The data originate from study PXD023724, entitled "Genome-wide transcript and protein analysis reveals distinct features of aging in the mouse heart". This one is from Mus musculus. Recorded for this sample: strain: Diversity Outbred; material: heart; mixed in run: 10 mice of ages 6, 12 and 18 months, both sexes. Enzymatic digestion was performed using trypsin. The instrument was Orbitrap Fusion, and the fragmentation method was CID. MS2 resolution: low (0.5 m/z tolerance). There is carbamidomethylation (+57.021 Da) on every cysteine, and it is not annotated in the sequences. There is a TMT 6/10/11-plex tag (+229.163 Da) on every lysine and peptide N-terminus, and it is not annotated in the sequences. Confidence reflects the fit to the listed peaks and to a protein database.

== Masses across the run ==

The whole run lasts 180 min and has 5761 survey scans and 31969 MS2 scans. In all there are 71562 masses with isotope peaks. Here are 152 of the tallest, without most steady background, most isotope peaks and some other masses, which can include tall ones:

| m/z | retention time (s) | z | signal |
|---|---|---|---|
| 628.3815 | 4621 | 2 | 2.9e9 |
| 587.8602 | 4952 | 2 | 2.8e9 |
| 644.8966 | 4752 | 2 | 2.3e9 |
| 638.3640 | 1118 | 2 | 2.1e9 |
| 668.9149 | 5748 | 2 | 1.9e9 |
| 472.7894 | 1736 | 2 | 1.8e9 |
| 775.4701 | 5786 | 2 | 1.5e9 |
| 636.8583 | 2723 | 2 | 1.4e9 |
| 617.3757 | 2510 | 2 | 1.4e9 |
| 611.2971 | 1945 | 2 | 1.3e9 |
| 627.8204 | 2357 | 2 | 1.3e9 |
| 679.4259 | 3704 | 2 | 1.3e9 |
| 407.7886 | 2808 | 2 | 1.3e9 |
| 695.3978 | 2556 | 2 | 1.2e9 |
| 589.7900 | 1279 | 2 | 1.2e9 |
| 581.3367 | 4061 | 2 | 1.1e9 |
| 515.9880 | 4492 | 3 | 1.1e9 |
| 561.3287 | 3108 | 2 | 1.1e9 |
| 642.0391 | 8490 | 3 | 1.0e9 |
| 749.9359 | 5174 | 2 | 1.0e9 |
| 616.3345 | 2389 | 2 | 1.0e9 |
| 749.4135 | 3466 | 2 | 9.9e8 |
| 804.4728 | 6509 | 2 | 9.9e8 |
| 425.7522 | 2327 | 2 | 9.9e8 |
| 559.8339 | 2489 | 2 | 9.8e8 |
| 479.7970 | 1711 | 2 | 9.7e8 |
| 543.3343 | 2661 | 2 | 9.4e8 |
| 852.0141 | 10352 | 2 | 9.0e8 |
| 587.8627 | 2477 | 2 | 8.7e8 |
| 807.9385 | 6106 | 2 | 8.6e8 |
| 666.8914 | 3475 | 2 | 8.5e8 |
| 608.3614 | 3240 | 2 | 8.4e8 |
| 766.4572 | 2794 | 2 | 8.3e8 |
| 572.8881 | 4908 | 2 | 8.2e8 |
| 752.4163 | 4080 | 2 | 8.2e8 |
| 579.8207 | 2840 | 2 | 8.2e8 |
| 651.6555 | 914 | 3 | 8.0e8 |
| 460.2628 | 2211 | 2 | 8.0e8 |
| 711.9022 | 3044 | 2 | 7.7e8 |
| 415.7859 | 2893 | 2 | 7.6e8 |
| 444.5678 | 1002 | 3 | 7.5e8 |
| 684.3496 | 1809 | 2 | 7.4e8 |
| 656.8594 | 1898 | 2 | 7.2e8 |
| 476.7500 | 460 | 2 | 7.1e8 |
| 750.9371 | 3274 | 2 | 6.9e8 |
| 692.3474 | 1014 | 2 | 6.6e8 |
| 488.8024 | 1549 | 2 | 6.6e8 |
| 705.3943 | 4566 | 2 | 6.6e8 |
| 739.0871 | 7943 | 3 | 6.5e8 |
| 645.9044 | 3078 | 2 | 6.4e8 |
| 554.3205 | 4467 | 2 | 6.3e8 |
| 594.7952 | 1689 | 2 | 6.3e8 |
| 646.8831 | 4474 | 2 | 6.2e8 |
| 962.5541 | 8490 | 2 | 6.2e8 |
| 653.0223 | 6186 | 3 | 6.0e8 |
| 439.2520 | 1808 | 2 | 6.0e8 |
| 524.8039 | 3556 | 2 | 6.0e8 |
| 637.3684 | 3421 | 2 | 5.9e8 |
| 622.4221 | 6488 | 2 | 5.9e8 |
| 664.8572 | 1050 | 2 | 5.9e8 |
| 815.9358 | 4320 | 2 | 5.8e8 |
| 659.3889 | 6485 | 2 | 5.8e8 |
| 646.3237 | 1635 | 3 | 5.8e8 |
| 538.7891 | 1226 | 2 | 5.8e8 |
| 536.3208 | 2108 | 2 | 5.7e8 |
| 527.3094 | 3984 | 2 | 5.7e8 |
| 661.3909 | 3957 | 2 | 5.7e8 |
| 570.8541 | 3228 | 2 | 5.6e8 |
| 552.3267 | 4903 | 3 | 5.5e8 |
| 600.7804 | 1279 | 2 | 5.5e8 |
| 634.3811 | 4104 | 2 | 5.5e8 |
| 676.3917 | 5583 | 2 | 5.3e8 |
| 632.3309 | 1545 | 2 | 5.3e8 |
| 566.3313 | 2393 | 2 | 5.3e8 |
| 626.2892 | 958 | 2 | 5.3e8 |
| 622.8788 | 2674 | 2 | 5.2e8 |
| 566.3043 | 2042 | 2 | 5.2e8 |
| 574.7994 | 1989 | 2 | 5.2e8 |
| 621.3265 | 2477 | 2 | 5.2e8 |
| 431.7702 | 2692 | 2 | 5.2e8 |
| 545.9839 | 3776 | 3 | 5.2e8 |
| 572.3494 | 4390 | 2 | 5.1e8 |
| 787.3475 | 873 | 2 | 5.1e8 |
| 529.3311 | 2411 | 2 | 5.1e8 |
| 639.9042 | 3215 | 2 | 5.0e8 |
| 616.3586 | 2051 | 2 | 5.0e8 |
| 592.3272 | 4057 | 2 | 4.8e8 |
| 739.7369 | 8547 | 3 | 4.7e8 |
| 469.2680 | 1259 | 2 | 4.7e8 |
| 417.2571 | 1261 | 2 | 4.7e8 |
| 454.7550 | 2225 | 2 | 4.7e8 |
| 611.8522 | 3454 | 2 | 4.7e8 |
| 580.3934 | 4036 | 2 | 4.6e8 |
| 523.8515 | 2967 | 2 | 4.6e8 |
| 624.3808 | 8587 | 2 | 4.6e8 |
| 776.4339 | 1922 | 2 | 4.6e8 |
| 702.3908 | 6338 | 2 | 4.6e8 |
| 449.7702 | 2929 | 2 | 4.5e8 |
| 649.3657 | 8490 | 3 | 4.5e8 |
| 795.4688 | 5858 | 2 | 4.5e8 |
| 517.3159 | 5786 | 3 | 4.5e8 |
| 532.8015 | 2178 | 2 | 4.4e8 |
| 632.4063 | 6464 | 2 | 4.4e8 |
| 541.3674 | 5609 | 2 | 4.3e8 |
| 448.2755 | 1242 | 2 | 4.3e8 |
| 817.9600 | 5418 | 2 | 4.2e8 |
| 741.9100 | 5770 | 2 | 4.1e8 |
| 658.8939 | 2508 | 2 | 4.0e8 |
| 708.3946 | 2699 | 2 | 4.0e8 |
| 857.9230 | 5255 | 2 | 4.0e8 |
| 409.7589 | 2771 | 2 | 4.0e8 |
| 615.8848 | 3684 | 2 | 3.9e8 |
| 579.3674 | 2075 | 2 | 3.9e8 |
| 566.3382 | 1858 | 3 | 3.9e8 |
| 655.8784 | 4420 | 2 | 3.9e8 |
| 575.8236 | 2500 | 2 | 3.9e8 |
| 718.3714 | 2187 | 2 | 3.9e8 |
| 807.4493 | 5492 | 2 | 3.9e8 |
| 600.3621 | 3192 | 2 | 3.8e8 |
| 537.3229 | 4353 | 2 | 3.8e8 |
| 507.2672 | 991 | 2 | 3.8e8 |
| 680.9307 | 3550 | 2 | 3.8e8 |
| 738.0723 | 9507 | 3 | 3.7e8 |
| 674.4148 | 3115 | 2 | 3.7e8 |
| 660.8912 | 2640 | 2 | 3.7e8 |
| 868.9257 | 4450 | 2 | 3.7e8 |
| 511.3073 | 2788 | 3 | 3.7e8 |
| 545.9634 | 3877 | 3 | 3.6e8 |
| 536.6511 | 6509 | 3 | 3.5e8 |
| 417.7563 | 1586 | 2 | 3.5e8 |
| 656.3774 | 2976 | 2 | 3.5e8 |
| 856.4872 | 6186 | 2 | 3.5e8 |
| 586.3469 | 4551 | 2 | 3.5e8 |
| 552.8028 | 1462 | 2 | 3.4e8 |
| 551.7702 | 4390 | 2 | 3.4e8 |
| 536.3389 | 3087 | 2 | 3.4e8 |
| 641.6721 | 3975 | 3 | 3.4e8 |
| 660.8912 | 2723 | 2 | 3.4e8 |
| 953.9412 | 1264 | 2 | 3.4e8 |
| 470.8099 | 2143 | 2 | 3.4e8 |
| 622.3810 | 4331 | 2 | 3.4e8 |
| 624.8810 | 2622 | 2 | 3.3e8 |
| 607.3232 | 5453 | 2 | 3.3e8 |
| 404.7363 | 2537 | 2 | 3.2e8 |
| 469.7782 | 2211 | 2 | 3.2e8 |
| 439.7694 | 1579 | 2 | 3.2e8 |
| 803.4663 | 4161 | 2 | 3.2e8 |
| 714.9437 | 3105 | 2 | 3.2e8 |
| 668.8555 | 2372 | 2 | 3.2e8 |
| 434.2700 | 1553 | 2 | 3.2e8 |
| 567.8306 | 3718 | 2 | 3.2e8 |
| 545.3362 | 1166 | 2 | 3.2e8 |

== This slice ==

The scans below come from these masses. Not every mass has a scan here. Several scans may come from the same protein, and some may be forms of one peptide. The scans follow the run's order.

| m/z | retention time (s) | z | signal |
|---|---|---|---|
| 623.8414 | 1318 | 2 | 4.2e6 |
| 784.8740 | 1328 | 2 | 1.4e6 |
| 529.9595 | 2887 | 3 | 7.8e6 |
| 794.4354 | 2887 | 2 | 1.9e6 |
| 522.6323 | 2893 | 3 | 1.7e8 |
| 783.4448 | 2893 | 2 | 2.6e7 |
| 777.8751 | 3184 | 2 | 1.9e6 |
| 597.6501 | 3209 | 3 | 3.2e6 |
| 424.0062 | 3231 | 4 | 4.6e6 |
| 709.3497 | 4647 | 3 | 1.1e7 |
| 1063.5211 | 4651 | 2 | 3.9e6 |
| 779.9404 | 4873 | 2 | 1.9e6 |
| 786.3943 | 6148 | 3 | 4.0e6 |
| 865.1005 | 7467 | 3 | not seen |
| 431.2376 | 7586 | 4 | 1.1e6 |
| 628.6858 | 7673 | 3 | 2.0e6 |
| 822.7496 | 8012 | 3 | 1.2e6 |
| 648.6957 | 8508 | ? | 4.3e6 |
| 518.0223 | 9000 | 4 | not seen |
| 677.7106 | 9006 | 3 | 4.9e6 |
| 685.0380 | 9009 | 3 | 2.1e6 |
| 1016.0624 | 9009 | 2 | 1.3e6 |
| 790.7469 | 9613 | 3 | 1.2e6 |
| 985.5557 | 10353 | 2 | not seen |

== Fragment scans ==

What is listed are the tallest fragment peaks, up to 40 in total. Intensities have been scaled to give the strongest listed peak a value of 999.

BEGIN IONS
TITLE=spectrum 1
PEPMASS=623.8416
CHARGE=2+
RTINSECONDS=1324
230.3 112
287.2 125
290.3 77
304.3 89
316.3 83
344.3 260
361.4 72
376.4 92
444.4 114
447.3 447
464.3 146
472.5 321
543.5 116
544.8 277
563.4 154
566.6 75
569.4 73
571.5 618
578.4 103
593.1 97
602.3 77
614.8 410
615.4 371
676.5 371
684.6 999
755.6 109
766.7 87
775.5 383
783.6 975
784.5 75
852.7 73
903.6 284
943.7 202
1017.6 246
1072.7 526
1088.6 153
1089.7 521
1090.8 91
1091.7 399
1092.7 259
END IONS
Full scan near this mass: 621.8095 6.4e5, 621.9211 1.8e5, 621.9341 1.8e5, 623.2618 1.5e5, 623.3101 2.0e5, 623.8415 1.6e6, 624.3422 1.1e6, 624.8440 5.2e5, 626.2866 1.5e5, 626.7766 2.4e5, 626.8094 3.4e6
Peptide: NQVLVCER (0.99)
Protein: Succinate--CoA ligase [ADP-forming] subunit beta, mitochondrial (Sucla2, Q9Z2I9)
Annotated peaks: 304.3: y2 +ER, 464.3: y3 +C, 563.4: y4 +V, 676.5: y5 +L, 775.5: y6 +V, 903.6: y7 +Q, 344.3: b1 +N, 472.5: b2 +Q, 571.5: b3 +V, 684.6: b4 +L, 783.6: b5 +V, 943.7: b6 +C, 1072.7: b7 +E, 447.3: y3-17, 766.7: b5-17, 316.3: a1, 444.4: a2, 543.5: a3, 755.6: a5, 614.8: p-18^2, 784.5: b5+i

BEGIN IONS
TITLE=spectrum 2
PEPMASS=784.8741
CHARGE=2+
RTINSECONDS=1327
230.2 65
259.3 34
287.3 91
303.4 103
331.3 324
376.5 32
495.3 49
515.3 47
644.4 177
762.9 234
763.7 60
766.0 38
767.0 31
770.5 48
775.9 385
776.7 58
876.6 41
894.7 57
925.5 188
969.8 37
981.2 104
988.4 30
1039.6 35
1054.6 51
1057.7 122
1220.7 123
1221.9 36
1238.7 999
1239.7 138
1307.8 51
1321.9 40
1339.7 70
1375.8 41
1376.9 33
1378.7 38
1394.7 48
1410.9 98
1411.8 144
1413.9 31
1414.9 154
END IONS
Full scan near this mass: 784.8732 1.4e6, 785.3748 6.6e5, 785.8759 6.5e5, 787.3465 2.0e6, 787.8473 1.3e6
Peptide: TPSEYSYYSSR (0.99)
Protein: Leucine-rich repeat flightless-interacting protein 2 (Lrrfip2, A0A668KLE1)
Annotated peaks: 925.5: y7, 1054.6: y8 +E, 1238.7: y10 +PS, 331.3: b1 +T, 515.3: b3 +PS, 644.4: b4 +E, 894.7: b6 +YS, 1057.7: b7 +Y, 1220.7: b8 +Y, 1307.8: b9 +S, 1394.7: b10 +S, 495.3: y4-17, 876.6: b6-18, 1039.6: b7-18, 303.4: a1, 775.9: p-18^2, 1221.9: b8+i, 1239.7: y10+i

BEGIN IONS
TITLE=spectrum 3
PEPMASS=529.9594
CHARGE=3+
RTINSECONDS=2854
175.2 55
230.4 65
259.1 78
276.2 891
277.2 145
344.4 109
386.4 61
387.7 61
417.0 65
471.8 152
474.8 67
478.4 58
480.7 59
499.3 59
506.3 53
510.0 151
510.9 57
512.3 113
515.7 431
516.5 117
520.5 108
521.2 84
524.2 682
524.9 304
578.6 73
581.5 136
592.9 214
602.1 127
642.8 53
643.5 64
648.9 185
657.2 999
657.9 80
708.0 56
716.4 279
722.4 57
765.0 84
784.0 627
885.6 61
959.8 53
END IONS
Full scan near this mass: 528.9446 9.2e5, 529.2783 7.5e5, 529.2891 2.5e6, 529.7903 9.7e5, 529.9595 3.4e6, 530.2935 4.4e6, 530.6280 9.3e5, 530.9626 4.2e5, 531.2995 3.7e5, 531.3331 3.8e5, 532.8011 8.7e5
Peptide: RISGLIYEETR with a sodium ion in place of a proton (+21.982 Da); the site is not settled (0.90)
Protein: Histone H4 (H4c1, P62806)
Annotated peaks: 175.2: y1 +R, 276.2: y2 +T, 417.0: y6^2, 602.1: y10^2, 386.4: b1 +R, 499.3: b2 +I, 643.5: b4 +SG, 581.5: b8^2, 657.2: b9^2 +E[Cation:Na], 259.1: y2-17, 592.9: y10-18^2, 524.2: p-18^3

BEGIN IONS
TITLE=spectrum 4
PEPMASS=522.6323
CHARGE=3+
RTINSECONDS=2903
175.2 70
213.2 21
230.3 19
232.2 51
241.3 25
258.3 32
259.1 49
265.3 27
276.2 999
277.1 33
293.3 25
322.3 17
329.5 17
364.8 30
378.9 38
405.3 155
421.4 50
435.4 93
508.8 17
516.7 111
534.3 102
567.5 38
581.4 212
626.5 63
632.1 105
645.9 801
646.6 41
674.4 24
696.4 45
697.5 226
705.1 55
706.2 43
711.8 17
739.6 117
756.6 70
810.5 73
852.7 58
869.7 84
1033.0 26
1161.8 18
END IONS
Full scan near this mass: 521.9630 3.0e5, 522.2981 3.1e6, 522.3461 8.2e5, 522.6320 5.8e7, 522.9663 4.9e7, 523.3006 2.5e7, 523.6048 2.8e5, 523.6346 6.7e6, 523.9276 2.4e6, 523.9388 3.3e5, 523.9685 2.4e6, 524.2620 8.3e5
Relative to scan 3, this peptide measures about 21.98 Da lighter. Recurring here: scan 3's b8^2, y1 and y2. Shifted by that mass, divided by the ion's charge: scan 3's b9^2 to 645.9.
Peptide: RISGLIYEETR (0.99)
Protein: Histone H4 (H4c1, P62806)
Annotated peaks: 175.2: y1 +R, 276.2: y2 +T, 405.3: y3 +E, 697.5: y5 +YE, 810.5: y6 +I, 756.6: b5, 378.9: b5^2, 869.7: b6 +I, 435.4: b6^2, 1161.8: b8 +YE, 581.4: b8^2, 645.9: b9^2 +E, 696.4: b10^2 +T, 258.3: y2-18, 626.5: b4-17, 739.6: b5-17, 852.7: b6-17, 534.3: y4 or y9^2

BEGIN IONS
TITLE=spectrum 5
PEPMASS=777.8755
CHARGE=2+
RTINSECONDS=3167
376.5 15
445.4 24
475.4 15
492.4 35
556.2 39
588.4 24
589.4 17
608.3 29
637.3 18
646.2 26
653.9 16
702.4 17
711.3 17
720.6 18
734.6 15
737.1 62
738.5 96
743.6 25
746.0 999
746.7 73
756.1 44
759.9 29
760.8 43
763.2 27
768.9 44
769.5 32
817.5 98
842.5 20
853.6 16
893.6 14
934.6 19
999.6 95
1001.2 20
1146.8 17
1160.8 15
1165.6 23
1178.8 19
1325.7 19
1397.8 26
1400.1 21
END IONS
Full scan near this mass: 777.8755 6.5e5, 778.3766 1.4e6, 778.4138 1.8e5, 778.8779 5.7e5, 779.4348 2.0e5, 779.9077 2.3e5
Peptide: TNYYVEFSM[Oxidation]R (0.90)
Protein: Histidine-rich glycoprotein (Hrg, Q9ESB3)
Annotated peaks: 556.2: y4, 445.4: b2 +TN, 608.3: b3 +Y, 999.6: b6 +YVE, 743.6: a4, 768.9: p-18^2

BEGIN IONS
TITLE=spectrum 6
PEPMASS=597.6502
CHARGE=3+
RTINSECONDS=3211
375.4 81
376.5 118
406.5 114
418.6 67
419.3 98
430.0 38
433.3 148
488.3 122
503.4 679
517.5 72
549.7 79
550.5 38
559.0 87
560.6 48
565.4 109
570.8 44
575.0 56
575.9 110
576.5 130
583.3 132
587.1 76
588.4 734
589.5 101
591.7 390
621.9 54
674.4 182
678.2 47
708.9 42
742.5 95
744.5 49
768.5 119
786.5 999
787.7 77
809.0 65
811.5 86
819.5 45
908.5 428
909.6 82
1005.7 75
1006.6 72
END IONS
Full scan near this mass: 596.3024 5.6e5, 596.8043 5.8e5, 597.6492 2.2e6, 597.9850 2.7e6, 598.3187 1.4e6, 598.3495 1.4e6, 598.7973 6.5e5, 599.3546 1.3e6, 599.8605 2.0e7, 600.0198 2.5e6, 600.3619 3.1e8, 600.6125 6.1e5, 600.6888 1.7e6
Peptide: EASAPTPPHWLAER (0.99)
Protein: Threonine--tRNA ligase, mitochondrial (Tars2, Q3UQ84)
Annotated peaks: 375.4: y3 +AER, 488.3: y4 +L, 674.4: y5 +W, 811.5: y6 +H, 406.5: y6^2, 908.5: y7 +P, 1005.7: y8 +P, 503.4: y8^2, 517.5: b3 +EAS, 588.4: b4 +A, 786.5: b6 +PT, 708.9: b11^2, 744.5: b12^2 +A, 809.0: b13^2 +E, 768.5: b6-18, 433.3: b7-18^2, 591.7: p-18^3, 589.5: b4+i, 909.6: y7+i

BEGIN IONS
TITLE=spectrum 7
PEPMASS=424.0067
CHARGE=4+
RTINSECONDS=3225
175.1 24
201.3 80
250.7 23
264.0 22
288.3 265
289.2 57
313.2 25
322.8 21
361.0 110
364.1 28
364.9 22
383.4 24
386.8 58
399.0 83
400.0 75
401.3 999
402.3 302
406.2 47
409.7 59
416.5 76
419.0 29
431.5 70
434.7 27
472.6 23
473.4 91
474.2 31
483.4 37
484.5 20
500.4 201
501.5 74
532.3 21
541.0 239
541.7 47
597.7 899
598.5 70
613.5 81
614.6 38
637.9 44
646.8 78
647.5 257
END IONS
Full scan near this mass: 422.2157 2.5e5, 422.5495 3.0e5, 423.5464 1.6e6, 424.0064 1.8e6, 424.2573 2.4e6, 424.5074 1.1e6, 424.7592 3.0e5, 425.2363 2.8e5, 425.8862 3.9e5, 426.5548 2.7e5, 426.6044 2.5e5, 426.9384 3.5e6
Peptide: TRHNNLDLVIIR (0.99)
Protein: Isocitrate dehydrogenase [NAD] subunit, mitochondrial (Idh3b, Q91VA7)
Annotated peaks: 175.1: y1 +R, 288.3: y2 +I, 401.3: y3 +I, 500.4: y4 +V, 613.5: y5 +L, 541.0: b7^2, 597.7: b8^2 +L, 399.0: b8^3, 383.4: y3-18, 361.0: b7^3 or b4-18^2, 402.3: y3+i, 501.5: y4+i, 614.6: y5+i

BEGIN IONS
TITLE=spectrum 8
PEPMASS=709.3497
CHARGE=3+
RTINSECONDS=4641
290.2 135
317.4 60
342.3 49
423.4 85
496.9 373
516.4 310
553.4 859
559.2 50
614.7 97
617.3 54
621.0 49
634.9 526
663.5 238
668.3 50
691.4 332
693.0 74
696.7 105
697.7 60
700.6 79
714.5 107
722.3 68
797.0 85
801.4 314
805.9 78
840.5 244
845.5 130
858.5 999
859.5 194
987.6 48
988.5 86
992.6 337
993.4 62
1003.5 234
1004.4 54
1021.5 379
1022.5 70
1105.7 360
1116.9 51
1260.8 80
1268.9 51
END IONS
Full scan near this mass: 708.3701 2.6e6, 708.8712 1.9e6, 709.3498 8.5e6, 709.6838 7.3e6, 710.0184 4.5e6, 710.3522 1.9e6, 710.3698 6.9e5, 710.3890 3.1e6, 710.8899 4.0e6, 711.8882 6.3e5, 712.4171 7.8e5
Peptide: SPYNPGFLYGSPTPEDR (0.99)
Protein: Alpha-sarcoglycan (Sgca, P82350)
Annotated peaks: 290.2: y2 +DR, 516.4: y4 +PE, 617.3: y5 +T, 714.5: y6 +P, 801.4: y7 +S, 858.5: y8 +G, 1021.5: y9 +Y, 317.4: b1 +S, 691.4: b4 +PYN, 845.5: b6 +PG, 423.4: b6^2, 992.6: b7 +F, 496.9: b7^2, 1105.7: b8 +L, 553.4: b8^2, 1268.9: b9 +Y, 634.9: b9^2, 805.9: b13^2, 840.5: y8-18, 1003.5: y9-18, 797.0: b13-18^2, 663.5: b10^2 or a4, 859.5: y8+i, 993.4: b7+i, 1004.4: y9-18+i, 1022.5: y9+i

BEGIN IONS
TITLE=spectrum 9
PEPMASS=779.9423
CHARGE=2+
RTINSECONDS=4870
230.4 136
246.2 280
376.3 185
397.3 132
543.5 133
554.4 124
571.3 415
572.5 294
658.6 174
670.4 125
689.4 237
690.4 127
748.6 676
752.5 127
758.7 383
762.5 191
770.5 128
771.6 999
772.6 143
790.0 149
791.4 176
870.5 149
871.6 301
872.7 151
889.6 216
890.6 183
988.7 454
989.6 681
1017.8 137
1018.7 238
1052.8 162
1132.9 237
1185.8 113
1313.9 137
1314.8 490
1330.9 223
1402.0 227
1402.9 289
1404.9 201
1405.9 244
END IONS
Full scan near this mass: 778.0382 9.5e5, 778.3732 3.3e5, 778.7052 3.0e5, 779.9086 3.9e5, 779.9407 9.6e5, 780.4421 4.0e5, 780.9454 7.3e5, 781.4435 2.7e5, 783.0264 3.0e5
Peptide: PTNFTVVPVEAR (0.99)
Protein: Solute carrier family 12 member 7 (Slc12a7, Q9WVL3)
Annotated peaks: 246.2: y2 +AR, 571.3: y5 +PVE, 670.4: y6 +V, 870.5: y8 +TV, 1017.8: y9 +F, 689.4: b4, 889.6: b6 +TV, 988.7: b7 +V, 1313.9: b10 +PVE, 554.4: y5-17, 752.5: y7-17, 376.3: y7-18^2, 871.6: b6-18, 762.5: a5, 690.4: b4+i, 872.7: b6-18+i

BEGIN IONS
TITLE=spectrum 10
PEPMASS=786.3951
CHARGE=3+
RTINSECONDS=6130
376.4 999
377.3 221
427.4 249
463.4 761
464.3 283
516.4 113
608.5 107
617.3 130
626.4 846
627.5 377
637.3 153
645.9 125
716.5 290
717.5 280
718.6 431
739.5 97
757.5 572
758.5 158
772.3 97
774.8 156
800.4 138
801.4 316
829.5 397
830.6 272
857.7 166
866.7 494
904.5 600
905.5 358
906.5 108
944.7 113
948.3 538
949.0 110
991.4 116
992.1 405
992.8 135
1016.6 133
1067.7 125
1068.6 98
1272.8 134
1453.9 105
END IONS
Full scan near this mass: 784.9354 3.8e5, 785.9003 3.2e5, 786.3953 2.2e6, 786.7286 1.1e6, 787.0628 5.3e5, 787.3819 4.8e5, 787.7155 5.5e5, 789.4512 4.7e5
Peptide: NTATVLDSDGSYFMYSK (0.99)
Protein: Igh protein (Igh, Q58E56)
Annotated peaks: 376.4: y1 +K, 463.4: y2 +S, 626.4: y3 +Y, 757.5: y4 +M, 904.5: y5 +F, 1067.7: y6 +Y, 617.3: b4, 716.5: b5 +V, 829.5: b6 +L, 944.7: b7 +D, 645.9: b11^2, 801.4: b13^2 +YF, 866.7: b14^2 +M, 948.3: b15^2 +Y, 991.4: b16^2 +S, 608.5: y3-18, 739.5: y4-18, 427.4: b2-18, 718.6: b12-18^2, 857.7: b14-18^2, 516.4: b3 or b8^2, 377.3: y1+i, 464.3: y2+i, 627.5: y3+i, 758.5: y4+i, 830.6: b6+i, 905.5: y5+i, 1068.6: y6+i

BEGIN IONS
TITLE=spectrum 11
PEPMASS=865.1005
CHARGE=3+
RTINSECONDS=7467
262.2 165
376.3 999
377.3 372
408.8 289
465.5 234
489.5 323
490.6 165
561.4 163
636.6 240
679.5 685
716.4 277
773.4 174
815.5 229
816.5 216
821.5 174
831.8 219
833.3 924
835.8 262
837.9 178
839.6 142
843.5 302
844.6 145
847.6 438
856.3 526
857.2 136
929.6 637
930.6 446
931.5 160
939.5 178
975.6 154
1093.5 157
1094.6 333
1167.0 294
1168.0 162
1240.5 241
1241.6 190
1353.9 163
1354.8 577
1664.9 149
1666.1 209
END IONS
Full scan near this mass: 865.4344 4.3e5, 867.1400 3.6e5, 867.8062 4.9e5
Peptide: no reliable match

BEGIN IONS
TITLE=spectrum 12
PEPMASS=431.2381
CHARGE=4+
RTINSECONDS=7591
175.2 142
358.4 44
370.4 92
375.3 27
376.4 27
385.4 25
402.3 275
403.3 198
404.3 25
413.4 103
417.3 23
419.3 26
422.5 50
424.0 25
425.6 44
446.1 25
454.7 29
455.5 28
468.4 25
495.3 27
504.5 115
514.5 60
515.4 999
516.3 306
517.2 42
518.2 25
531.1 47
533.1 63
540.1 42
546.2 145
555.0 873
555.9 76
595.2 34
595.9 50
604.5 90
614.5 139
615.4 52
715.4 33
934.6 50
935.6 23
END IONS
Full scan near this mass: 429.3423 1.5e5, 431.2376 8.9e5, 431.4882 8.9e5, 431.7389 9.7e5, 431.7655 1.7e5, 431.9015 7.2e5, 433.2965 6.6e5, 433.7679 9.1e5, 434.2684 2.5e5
Peptide: no peptide assigned

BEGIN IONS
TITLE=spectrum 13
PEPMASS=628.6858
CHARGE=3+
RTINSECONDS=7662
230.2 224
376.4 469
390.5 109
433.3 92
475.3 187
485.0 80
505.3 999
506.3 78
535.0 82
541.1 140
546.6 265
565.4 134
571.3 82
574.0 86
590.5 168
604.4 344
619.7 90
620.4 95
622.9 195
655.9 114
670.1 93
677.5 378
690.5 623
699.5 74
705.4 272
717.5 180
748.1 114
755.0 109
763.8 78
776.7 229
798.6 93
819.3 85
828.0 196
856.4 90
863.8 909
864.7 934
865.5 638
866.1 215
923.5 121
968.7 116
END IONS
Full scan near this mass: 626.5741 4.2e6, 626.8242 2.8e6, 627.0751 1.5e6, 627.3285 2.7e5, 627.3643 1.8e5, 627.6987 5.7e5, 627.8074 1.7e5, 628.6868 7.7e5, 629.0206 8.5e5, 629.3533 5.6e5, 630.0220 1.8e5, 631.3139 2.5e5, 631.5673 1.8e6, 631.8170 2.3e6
Peptide: no reliable match

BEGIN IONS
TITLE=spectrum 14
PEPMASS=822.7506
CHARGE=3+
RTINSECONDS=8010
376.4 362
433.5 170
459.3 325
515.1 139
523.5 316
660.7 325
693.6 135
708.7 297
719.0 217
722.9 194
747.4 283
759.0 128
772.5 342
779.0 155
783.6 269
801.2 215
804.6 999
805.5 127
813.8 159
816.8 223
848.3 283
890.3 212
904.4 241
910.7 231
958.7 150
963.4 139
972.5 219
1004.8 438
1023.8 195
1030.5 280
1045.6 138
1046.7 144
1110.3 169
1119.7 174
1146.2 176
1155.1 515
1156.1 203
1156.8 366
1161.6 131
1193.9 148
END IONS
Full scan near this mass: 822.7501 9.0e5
Peptide: no peptide assigned

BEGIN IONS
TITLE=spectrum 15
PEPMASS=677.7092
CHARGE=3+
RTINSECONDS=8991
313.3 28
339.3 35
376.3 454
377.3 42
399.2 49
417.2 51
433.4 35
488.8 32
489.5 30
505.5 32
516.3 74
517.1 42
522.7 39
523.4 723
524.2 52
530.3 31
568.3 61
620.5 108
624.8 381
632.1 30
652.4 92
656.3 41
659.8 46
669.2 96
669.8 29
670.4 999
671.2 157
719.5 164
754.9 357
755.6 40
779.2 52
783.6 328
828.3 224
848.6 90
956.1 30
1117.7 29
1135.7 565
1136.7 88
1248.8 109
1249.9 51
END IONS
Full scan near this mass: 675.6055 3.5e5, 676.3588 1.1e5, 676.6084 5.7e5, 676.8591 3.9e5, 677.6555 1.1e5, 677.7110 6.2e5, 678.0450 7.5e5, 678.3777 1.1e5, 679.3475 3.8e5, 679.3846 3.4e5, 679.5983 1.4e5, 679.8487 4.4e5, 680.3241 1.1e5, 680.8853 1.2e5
Peptide: NYIVEDGDIIFFK (0.99)
Protein: Obg-like ATPase 1 (Ola1, Q9CZ30)
Annotated peaks: 376.3: y1 +K, 523.4: y2 +F, 670.4: y3 +F, 783.6: y4 +I, 620.5: b3 +NYI, 719.5: b4 +V, 848.6: b5 +E, 1135.7: b8 +DGD, 568.3: b8^2, 1248.8: b9 +I, 624.8: b9^2, 754.9: b11^2 +IF, 828.3: b12^2 +F, 505.5: y2-18, 652.4: y3-18, 1117.7: b8-18, 377.3: y1+i, 524.2: y2+i, 1136.7: b8+i, 1249.9: b9+i

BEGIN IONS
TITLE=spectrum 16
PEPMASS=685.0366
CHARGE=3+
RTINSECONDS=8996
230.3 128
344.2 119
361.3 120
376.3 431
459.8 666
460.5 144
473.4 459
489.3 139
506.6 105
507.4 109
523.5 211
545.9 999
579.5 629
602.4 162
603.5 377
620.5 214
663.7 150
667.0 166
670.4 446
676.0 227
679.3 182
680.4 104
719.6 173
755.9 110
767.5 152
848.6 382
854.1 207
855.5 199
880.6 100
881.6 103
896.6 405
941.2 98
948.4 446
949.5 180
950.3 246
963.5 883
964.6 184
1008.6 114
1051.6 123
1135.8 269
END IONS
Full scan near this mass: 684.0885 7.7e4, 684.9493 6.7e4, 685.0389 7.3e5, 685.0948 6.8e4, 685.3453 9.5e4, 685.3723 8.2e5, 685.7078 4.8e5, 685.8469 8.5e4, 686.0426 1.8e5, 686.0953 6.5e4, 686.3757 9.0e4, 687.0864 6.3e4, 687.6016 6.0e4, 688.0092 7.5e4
Peptide: not identified

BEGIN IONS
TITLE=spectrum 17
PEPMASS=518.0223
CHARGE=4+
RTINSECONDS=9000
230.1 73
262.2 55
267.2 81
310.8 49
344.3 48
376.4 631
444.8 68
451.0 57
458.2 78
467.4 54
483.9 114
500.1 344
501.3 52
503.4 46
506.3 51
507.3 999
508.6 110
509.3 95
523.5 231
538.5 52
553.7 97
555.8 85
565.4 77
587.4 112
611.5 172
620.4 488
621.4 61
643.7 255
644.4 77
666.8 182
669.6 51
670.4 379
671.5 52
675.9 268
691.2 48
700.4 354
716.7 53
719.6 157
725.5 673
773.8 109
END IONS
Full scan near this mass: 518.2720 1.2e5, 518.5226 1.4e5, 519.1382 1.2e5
Relative to scan 15, the neutral mass is about 37.95 Da heavier. Recurring here: scan 15's b3, b4, y1, y2 and y3. Moved by the same mass, divided by the ion's charge: scan 15's b8^2 to 587.4, b9^2 to 643.7, b11^2 to 773.8.
Peptide: NYIVEDGDIIFFK plus a calcium ion in place of two protons (+37.947 Da), site not determined (0.90)
Protein: Obg-like ATPase 1 (Ola1, Q9CZ30)
Annotated peaks: 376.4: y1 +K, 523.5: y2 +F, 670.4: y3 +F, 553.7: y7^2, 611.5: y8^2 +D, 675.9: y9^2 +E, 725.5: y10^2 +V, 344.3: b1 +N, 507.3: b2 +Y, 620.4: b3 +I, 719.6: b4 +V, 587.4: b8^2, 643.7: b9^2 +I, 700.4: b10^2 +I, 773.8: b11^2 +F, 621.4: b3+i, 671.5: y3+i

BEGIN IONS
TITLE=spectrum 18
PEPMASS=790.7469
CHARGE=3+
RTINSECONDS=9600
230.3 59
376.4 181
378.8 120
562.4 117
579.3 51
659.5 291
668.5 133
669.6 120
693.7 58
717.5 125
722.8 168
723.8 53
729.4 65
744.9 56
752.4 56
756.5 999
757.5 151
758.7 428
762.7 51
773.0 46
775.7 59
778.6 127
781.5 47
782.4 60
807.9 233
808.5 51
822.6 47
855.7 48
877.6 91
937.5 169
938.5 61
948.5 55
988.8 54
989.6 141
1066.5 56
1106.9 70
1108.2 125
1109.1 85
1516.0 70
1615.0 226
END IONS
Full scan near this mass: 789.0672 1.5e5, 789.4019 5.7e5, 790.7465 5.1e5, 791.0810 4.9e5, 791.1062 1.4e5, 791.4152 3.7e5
Peptide: no confident match

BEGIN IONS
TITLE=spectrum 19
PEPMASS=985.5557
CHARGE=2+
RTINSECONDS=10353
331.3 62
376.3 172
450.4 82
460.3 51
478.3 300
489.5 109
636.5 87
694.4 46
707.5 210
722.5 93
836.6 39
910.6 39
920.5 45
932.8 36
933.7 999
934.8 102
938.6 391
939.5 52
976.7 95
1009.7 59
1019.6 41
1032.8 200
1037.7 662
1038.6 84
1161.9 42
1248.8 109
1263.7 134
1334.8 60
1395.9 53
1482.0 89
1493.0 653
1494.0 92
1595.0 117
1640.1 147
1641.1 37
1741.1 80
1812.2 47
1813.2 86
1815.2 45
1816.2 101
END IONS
Peptide: TFPFSEVPEAFLK (0.99)
Protein: NAD(P)H oxidoreductase RTN4IP1, mitochondrial (Rtn4ip1, Q924D0)
Annotated peaks: 376.3: y1 +K, 489.5: y2 +L, 636.5: y3 +F, 707.5: y4 +A, 836.6: y5 +E, 933.7: y6 +P, 1032.8: y7 +V, 1161.9: y8 +E, 1248.8: y9 +S, 1395.9: y10 +F, 1493.0: y11 +P, 1640.1: y12 +F, 331.3: b1 +T, 478.3: b2 +F, 722.5: b4 +PF, 938.6: b6 +SE, 1037.7: b7 +V, 1263.7: b9 +PE, 1334.8: b10 +A, 1482.0: b11 +F, 1595.0: b12 +L, 460.3: b2-18, 920.5: b6-18, 1019.6: b7-18, 450.4: a2, 694.4: a4, 910.6: a6, 1009.7: a7, 976.7: p-18^2, 934.8: y6+i, 939.5: b6+i, 1038.6: b7+i, 1494.0: y11+i, 1641.1: y12+i

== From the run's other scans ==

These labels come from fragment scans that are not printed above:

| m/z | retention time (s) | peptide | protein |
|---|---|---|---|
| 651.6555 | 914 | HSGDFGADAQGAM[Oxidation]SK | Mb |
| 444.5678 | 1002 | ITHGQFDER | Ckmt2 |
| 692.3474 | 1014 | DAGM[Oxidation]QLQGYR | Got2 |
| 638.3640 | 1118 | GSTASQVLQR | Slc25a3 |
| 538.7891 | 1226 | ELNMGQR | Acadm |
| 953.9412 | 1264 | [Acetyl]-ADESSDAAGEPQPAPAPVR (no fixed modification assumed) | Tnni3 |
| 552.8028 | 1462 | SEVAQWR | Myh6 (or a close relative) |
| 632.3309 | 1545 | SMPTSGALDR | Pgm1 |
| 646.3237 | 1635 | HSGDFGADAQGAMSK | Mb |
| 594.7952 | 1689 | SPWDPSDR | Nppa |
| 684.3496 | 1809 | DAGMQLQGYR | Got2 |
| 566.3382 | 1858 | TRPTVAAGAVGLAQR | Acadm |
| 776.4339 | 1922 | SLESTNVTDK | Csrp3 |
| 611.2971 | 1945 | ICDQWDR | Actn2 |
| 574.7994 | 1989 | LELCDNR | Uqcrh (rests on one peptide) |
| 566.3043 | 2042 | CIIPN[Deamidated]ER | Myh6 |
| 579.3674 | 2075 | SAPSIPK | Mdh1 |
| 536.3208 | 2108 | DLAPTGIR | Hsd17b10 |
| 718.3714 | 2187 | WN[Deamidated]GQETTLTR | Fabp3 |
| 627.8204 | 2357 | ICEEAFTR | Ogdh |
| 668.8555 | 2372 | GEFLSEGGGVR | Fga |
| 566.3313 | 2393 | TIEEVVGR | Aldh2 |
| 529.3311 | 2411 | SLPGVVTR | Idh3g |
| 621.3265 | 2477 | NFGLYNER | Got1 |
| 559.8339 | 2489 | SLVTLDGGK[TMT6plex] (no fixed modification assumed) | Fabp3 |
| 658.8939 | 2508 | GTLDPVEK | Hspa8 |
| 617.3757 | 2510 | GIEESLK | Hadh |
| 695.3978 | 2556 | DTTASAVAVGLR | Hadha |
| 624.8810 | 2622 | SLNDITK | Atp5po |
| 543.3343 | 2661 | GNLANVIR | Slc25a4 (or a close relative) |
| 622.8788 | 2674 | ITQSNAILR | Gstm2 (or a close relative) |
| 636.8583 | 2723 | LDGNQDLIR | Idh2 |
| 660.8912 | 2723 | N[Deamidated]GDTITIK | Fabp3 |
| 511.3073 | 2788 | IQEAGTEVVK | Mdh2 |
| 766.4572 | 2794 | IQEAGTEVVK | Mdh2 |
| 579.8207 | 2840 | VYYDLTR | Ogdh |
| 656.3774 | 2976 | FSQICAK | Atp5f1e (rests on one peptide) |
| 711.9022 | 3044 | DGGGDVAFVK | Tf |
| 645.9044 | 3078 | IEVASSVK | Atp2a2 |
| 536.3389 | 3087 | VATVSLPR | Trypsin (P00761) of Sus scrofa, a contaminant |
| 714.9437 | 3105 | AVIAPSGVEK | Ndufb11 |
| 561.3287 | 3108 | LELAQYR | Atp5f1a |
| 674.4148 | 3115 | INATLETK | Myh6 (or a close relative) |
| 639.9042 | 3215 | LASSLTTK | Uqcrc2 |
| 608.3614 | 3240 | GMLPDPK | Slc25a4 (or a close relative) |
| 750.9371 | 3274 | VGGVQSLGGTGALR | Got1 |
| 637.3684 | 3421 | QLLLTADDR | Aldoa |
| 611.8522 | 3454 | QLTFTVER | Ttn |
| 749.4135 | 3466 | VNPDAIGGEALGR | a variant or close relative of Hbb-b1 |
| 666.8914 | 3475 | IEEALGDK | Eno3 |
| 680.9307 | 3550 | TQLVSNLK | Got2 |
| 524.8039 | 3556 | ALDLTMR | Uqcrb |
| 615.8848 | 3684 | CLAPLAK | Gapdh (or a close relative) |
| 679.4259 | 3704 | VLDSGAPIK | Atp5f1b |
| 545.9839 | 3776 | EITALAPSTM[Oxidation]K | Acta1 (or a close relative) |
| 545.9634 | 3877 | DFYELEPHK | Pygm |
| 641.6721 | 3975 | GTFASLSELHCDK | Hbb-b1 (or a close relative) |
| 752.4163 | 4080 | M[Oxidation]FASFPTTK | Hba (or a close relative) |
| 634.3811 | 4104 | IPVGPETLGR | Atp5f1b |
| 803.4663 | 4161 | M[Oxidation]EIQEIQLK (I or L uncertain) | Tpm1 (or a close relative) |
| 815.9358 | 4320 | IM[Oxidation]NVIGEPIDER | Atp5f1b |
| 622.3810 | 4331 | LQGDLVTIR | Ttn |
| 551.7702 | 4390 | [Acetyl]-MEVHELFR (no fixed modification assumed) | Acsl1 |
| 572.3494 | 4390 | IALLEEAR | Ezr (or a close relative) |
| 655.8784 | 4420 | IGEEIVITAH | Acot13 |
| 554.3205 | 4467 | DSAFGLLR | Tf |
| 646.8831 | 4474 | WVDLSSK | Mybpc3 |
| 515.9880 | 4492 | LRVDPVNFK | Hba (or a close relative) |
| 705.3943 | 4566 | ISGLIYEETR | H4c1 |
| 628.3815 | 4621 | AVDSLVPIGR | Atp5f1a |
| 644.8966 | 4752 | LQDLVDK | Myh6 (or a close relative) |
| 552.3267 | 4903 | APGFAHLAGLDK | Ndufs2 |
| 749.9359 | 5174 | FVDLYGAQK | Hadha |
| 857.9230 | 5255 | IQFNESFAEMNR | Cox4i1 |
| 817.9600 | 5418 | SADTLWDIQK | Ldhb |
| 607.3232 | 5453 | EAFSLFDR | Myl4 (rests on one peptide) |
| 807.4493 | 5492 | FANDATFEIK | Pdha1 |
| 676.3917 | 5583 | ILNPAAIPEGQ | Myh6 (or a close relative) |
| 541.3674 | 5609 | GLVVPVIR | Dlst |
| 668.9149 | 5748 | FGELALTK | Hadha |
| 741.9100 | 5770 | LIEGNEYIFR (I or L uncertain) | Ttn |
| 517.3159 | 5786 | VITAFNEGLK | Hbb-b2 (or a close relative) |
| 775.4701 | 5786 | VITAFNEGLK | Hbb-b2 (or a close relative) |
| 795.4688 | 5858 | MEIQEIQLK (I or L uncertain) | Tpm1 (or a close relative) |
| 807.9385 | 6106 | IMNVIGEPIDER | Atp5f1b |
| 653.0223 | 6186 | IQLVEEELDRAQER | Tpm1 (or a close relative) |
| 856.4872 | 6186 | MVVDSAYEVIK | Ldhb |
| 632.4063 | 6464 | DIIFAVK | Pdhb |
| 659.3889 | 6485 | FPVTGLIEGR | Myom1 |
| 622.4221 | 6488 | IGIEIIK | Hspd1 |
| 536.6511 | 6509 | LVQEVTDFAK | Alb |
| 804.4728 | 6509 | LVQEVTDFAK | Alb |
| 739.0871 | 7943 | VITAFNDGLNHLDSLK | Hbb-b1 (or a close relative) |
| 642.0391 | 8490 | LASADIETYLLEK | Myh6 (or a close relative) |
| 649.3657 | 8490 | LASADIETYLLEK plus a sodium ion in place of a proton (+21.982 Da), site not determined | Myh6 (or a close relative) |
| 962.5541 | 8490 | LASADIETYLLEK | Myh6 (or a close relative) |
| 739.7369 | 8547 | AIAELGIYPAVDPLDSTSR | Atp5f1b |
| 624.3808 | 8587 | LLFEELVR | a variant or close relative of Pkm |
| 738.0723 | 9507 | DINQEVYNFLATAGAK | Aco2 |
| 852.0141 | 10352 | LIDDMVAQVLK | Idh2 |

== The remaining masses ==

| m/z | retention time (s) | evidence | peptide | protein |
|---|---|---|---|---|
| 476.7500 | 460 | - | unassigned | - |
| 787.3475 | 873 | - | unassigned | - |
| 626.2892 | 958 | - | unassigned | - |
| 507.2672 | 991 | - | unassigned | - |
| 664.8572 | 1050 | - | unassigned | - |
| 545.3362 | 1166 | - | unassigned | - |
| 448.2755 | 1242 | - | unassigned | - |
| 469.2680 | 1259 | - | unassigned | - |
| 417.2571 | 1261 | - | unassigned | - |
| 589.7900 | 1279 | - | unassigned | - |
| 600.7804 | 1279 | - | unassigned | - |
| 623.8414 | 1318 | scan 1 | NQVLVCER | Sucla2 |
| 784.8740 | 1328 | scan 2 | TPSEYSYYSSR | Lrrfip2 |
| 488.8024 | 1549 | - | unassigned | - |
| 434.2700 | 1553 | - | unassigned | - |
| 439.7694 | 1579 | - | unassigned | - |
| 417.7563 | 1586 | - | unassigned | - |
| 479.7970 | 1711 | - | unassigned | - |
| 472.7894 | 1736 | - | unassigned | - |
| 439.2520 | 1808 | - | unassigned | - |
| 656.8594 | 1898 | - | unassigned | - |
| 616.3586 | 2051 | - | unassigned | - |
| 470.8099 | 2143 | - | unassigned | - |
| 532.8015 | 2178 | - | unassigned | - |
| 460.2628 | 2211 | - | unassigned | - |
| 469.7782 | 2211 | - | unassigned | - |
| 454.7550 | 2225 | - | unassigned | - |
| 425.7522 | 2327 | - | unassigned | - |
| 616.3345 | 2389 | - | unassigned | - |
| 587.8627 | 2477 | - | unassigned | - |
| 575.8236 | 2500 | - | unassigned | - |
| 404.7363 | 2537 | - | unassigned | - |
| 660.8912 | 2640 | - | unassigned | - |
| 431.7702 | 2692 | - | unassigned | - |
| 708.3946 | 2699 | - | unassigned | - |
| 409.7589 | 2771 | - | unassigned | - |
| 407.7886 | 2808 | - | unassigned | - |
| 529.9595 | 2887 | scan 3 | RISGLIYEETR + a sodium ion in place of a proton (+21.982 Da) (site open) | H4c1 |
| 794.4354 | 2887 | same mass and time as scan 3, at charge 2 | RISGLIYEETR and a sodium ion in place of a proton (+21.982 Da), position not fixed by the fragments | H4c1 |
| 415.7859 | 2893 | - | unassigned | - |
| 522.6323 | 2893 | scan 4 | RISGLIYEETR | H4c1 |
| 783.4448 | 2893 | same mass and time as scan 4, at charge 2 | RISGLIYEETR | H4c1 |
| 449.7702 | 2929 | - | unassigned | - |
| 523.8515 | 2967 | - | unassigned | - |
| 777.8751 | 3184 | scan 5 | TNYYVEFSM[Oxidation]R | Hrg |
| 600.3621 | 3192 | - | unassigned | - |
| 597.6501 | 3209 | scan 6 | EASAPTPPHWLAER | Tars2 |
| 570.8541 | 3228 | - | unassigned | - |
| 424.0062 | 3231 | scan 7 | TRHNNLDLVIIR | Idh3b |
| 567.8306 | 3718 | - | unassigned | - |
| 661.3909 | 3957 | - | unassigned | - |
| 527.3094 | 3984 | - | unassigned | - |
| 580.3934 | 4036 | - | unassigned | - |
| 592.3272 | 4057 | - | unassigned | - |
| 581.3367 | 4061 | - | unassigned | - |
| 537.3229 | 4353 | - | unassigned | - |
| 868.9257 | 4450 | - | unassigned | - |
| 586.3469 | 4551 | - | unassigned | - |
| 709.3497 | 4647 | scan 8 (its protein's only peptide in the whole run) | SPYNPGFLYGSPTPEDR | Sgca (rests on one peptide) |
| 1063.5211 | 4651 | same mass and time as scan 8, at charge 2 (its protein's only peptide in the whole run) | SPYNPGFLYGSPTPEDR | Sgca (rests on one peptide) |
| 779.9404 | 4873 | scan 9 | PTNFTVVPVEAR | Slc12a7 |
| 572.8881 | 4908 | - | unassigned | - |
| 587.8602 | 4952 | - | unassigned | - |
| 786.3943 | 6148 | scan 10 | NTATVLDSDGSYFMYSK | Igh |
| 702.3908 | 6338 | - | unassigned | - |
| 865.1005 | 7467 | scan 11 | unassigned | - |
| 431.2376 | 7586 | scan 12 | unassigned | - |
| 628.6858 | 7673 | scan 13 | unassigned | - |
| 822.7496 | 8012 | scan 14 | unassigned | - |
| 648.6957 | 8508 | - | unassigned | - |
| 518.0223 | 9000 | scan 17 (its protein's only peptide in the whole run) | NYIVEDGDIIFFK and a calcium ion in place of two protons (+37.947 Da), position not fixed by the fragments | Ola1 (rests on one peptide) |
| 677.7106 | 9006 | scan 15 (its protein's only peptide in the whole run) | NYIVEDGDIIFFK | Ola1 (rests on one peptide) |
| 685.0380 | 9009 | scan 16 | unassigned | - |
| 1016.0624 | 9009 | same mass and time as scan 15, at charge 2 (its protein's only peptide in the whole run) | NYIVEDGDIIFFK | Ola1 (rests on one peptide) |
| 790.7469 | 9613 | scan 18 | unassigned | - |
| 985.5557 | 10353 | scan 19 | TFPFSEVPEAFLK | Rtn4ip1 |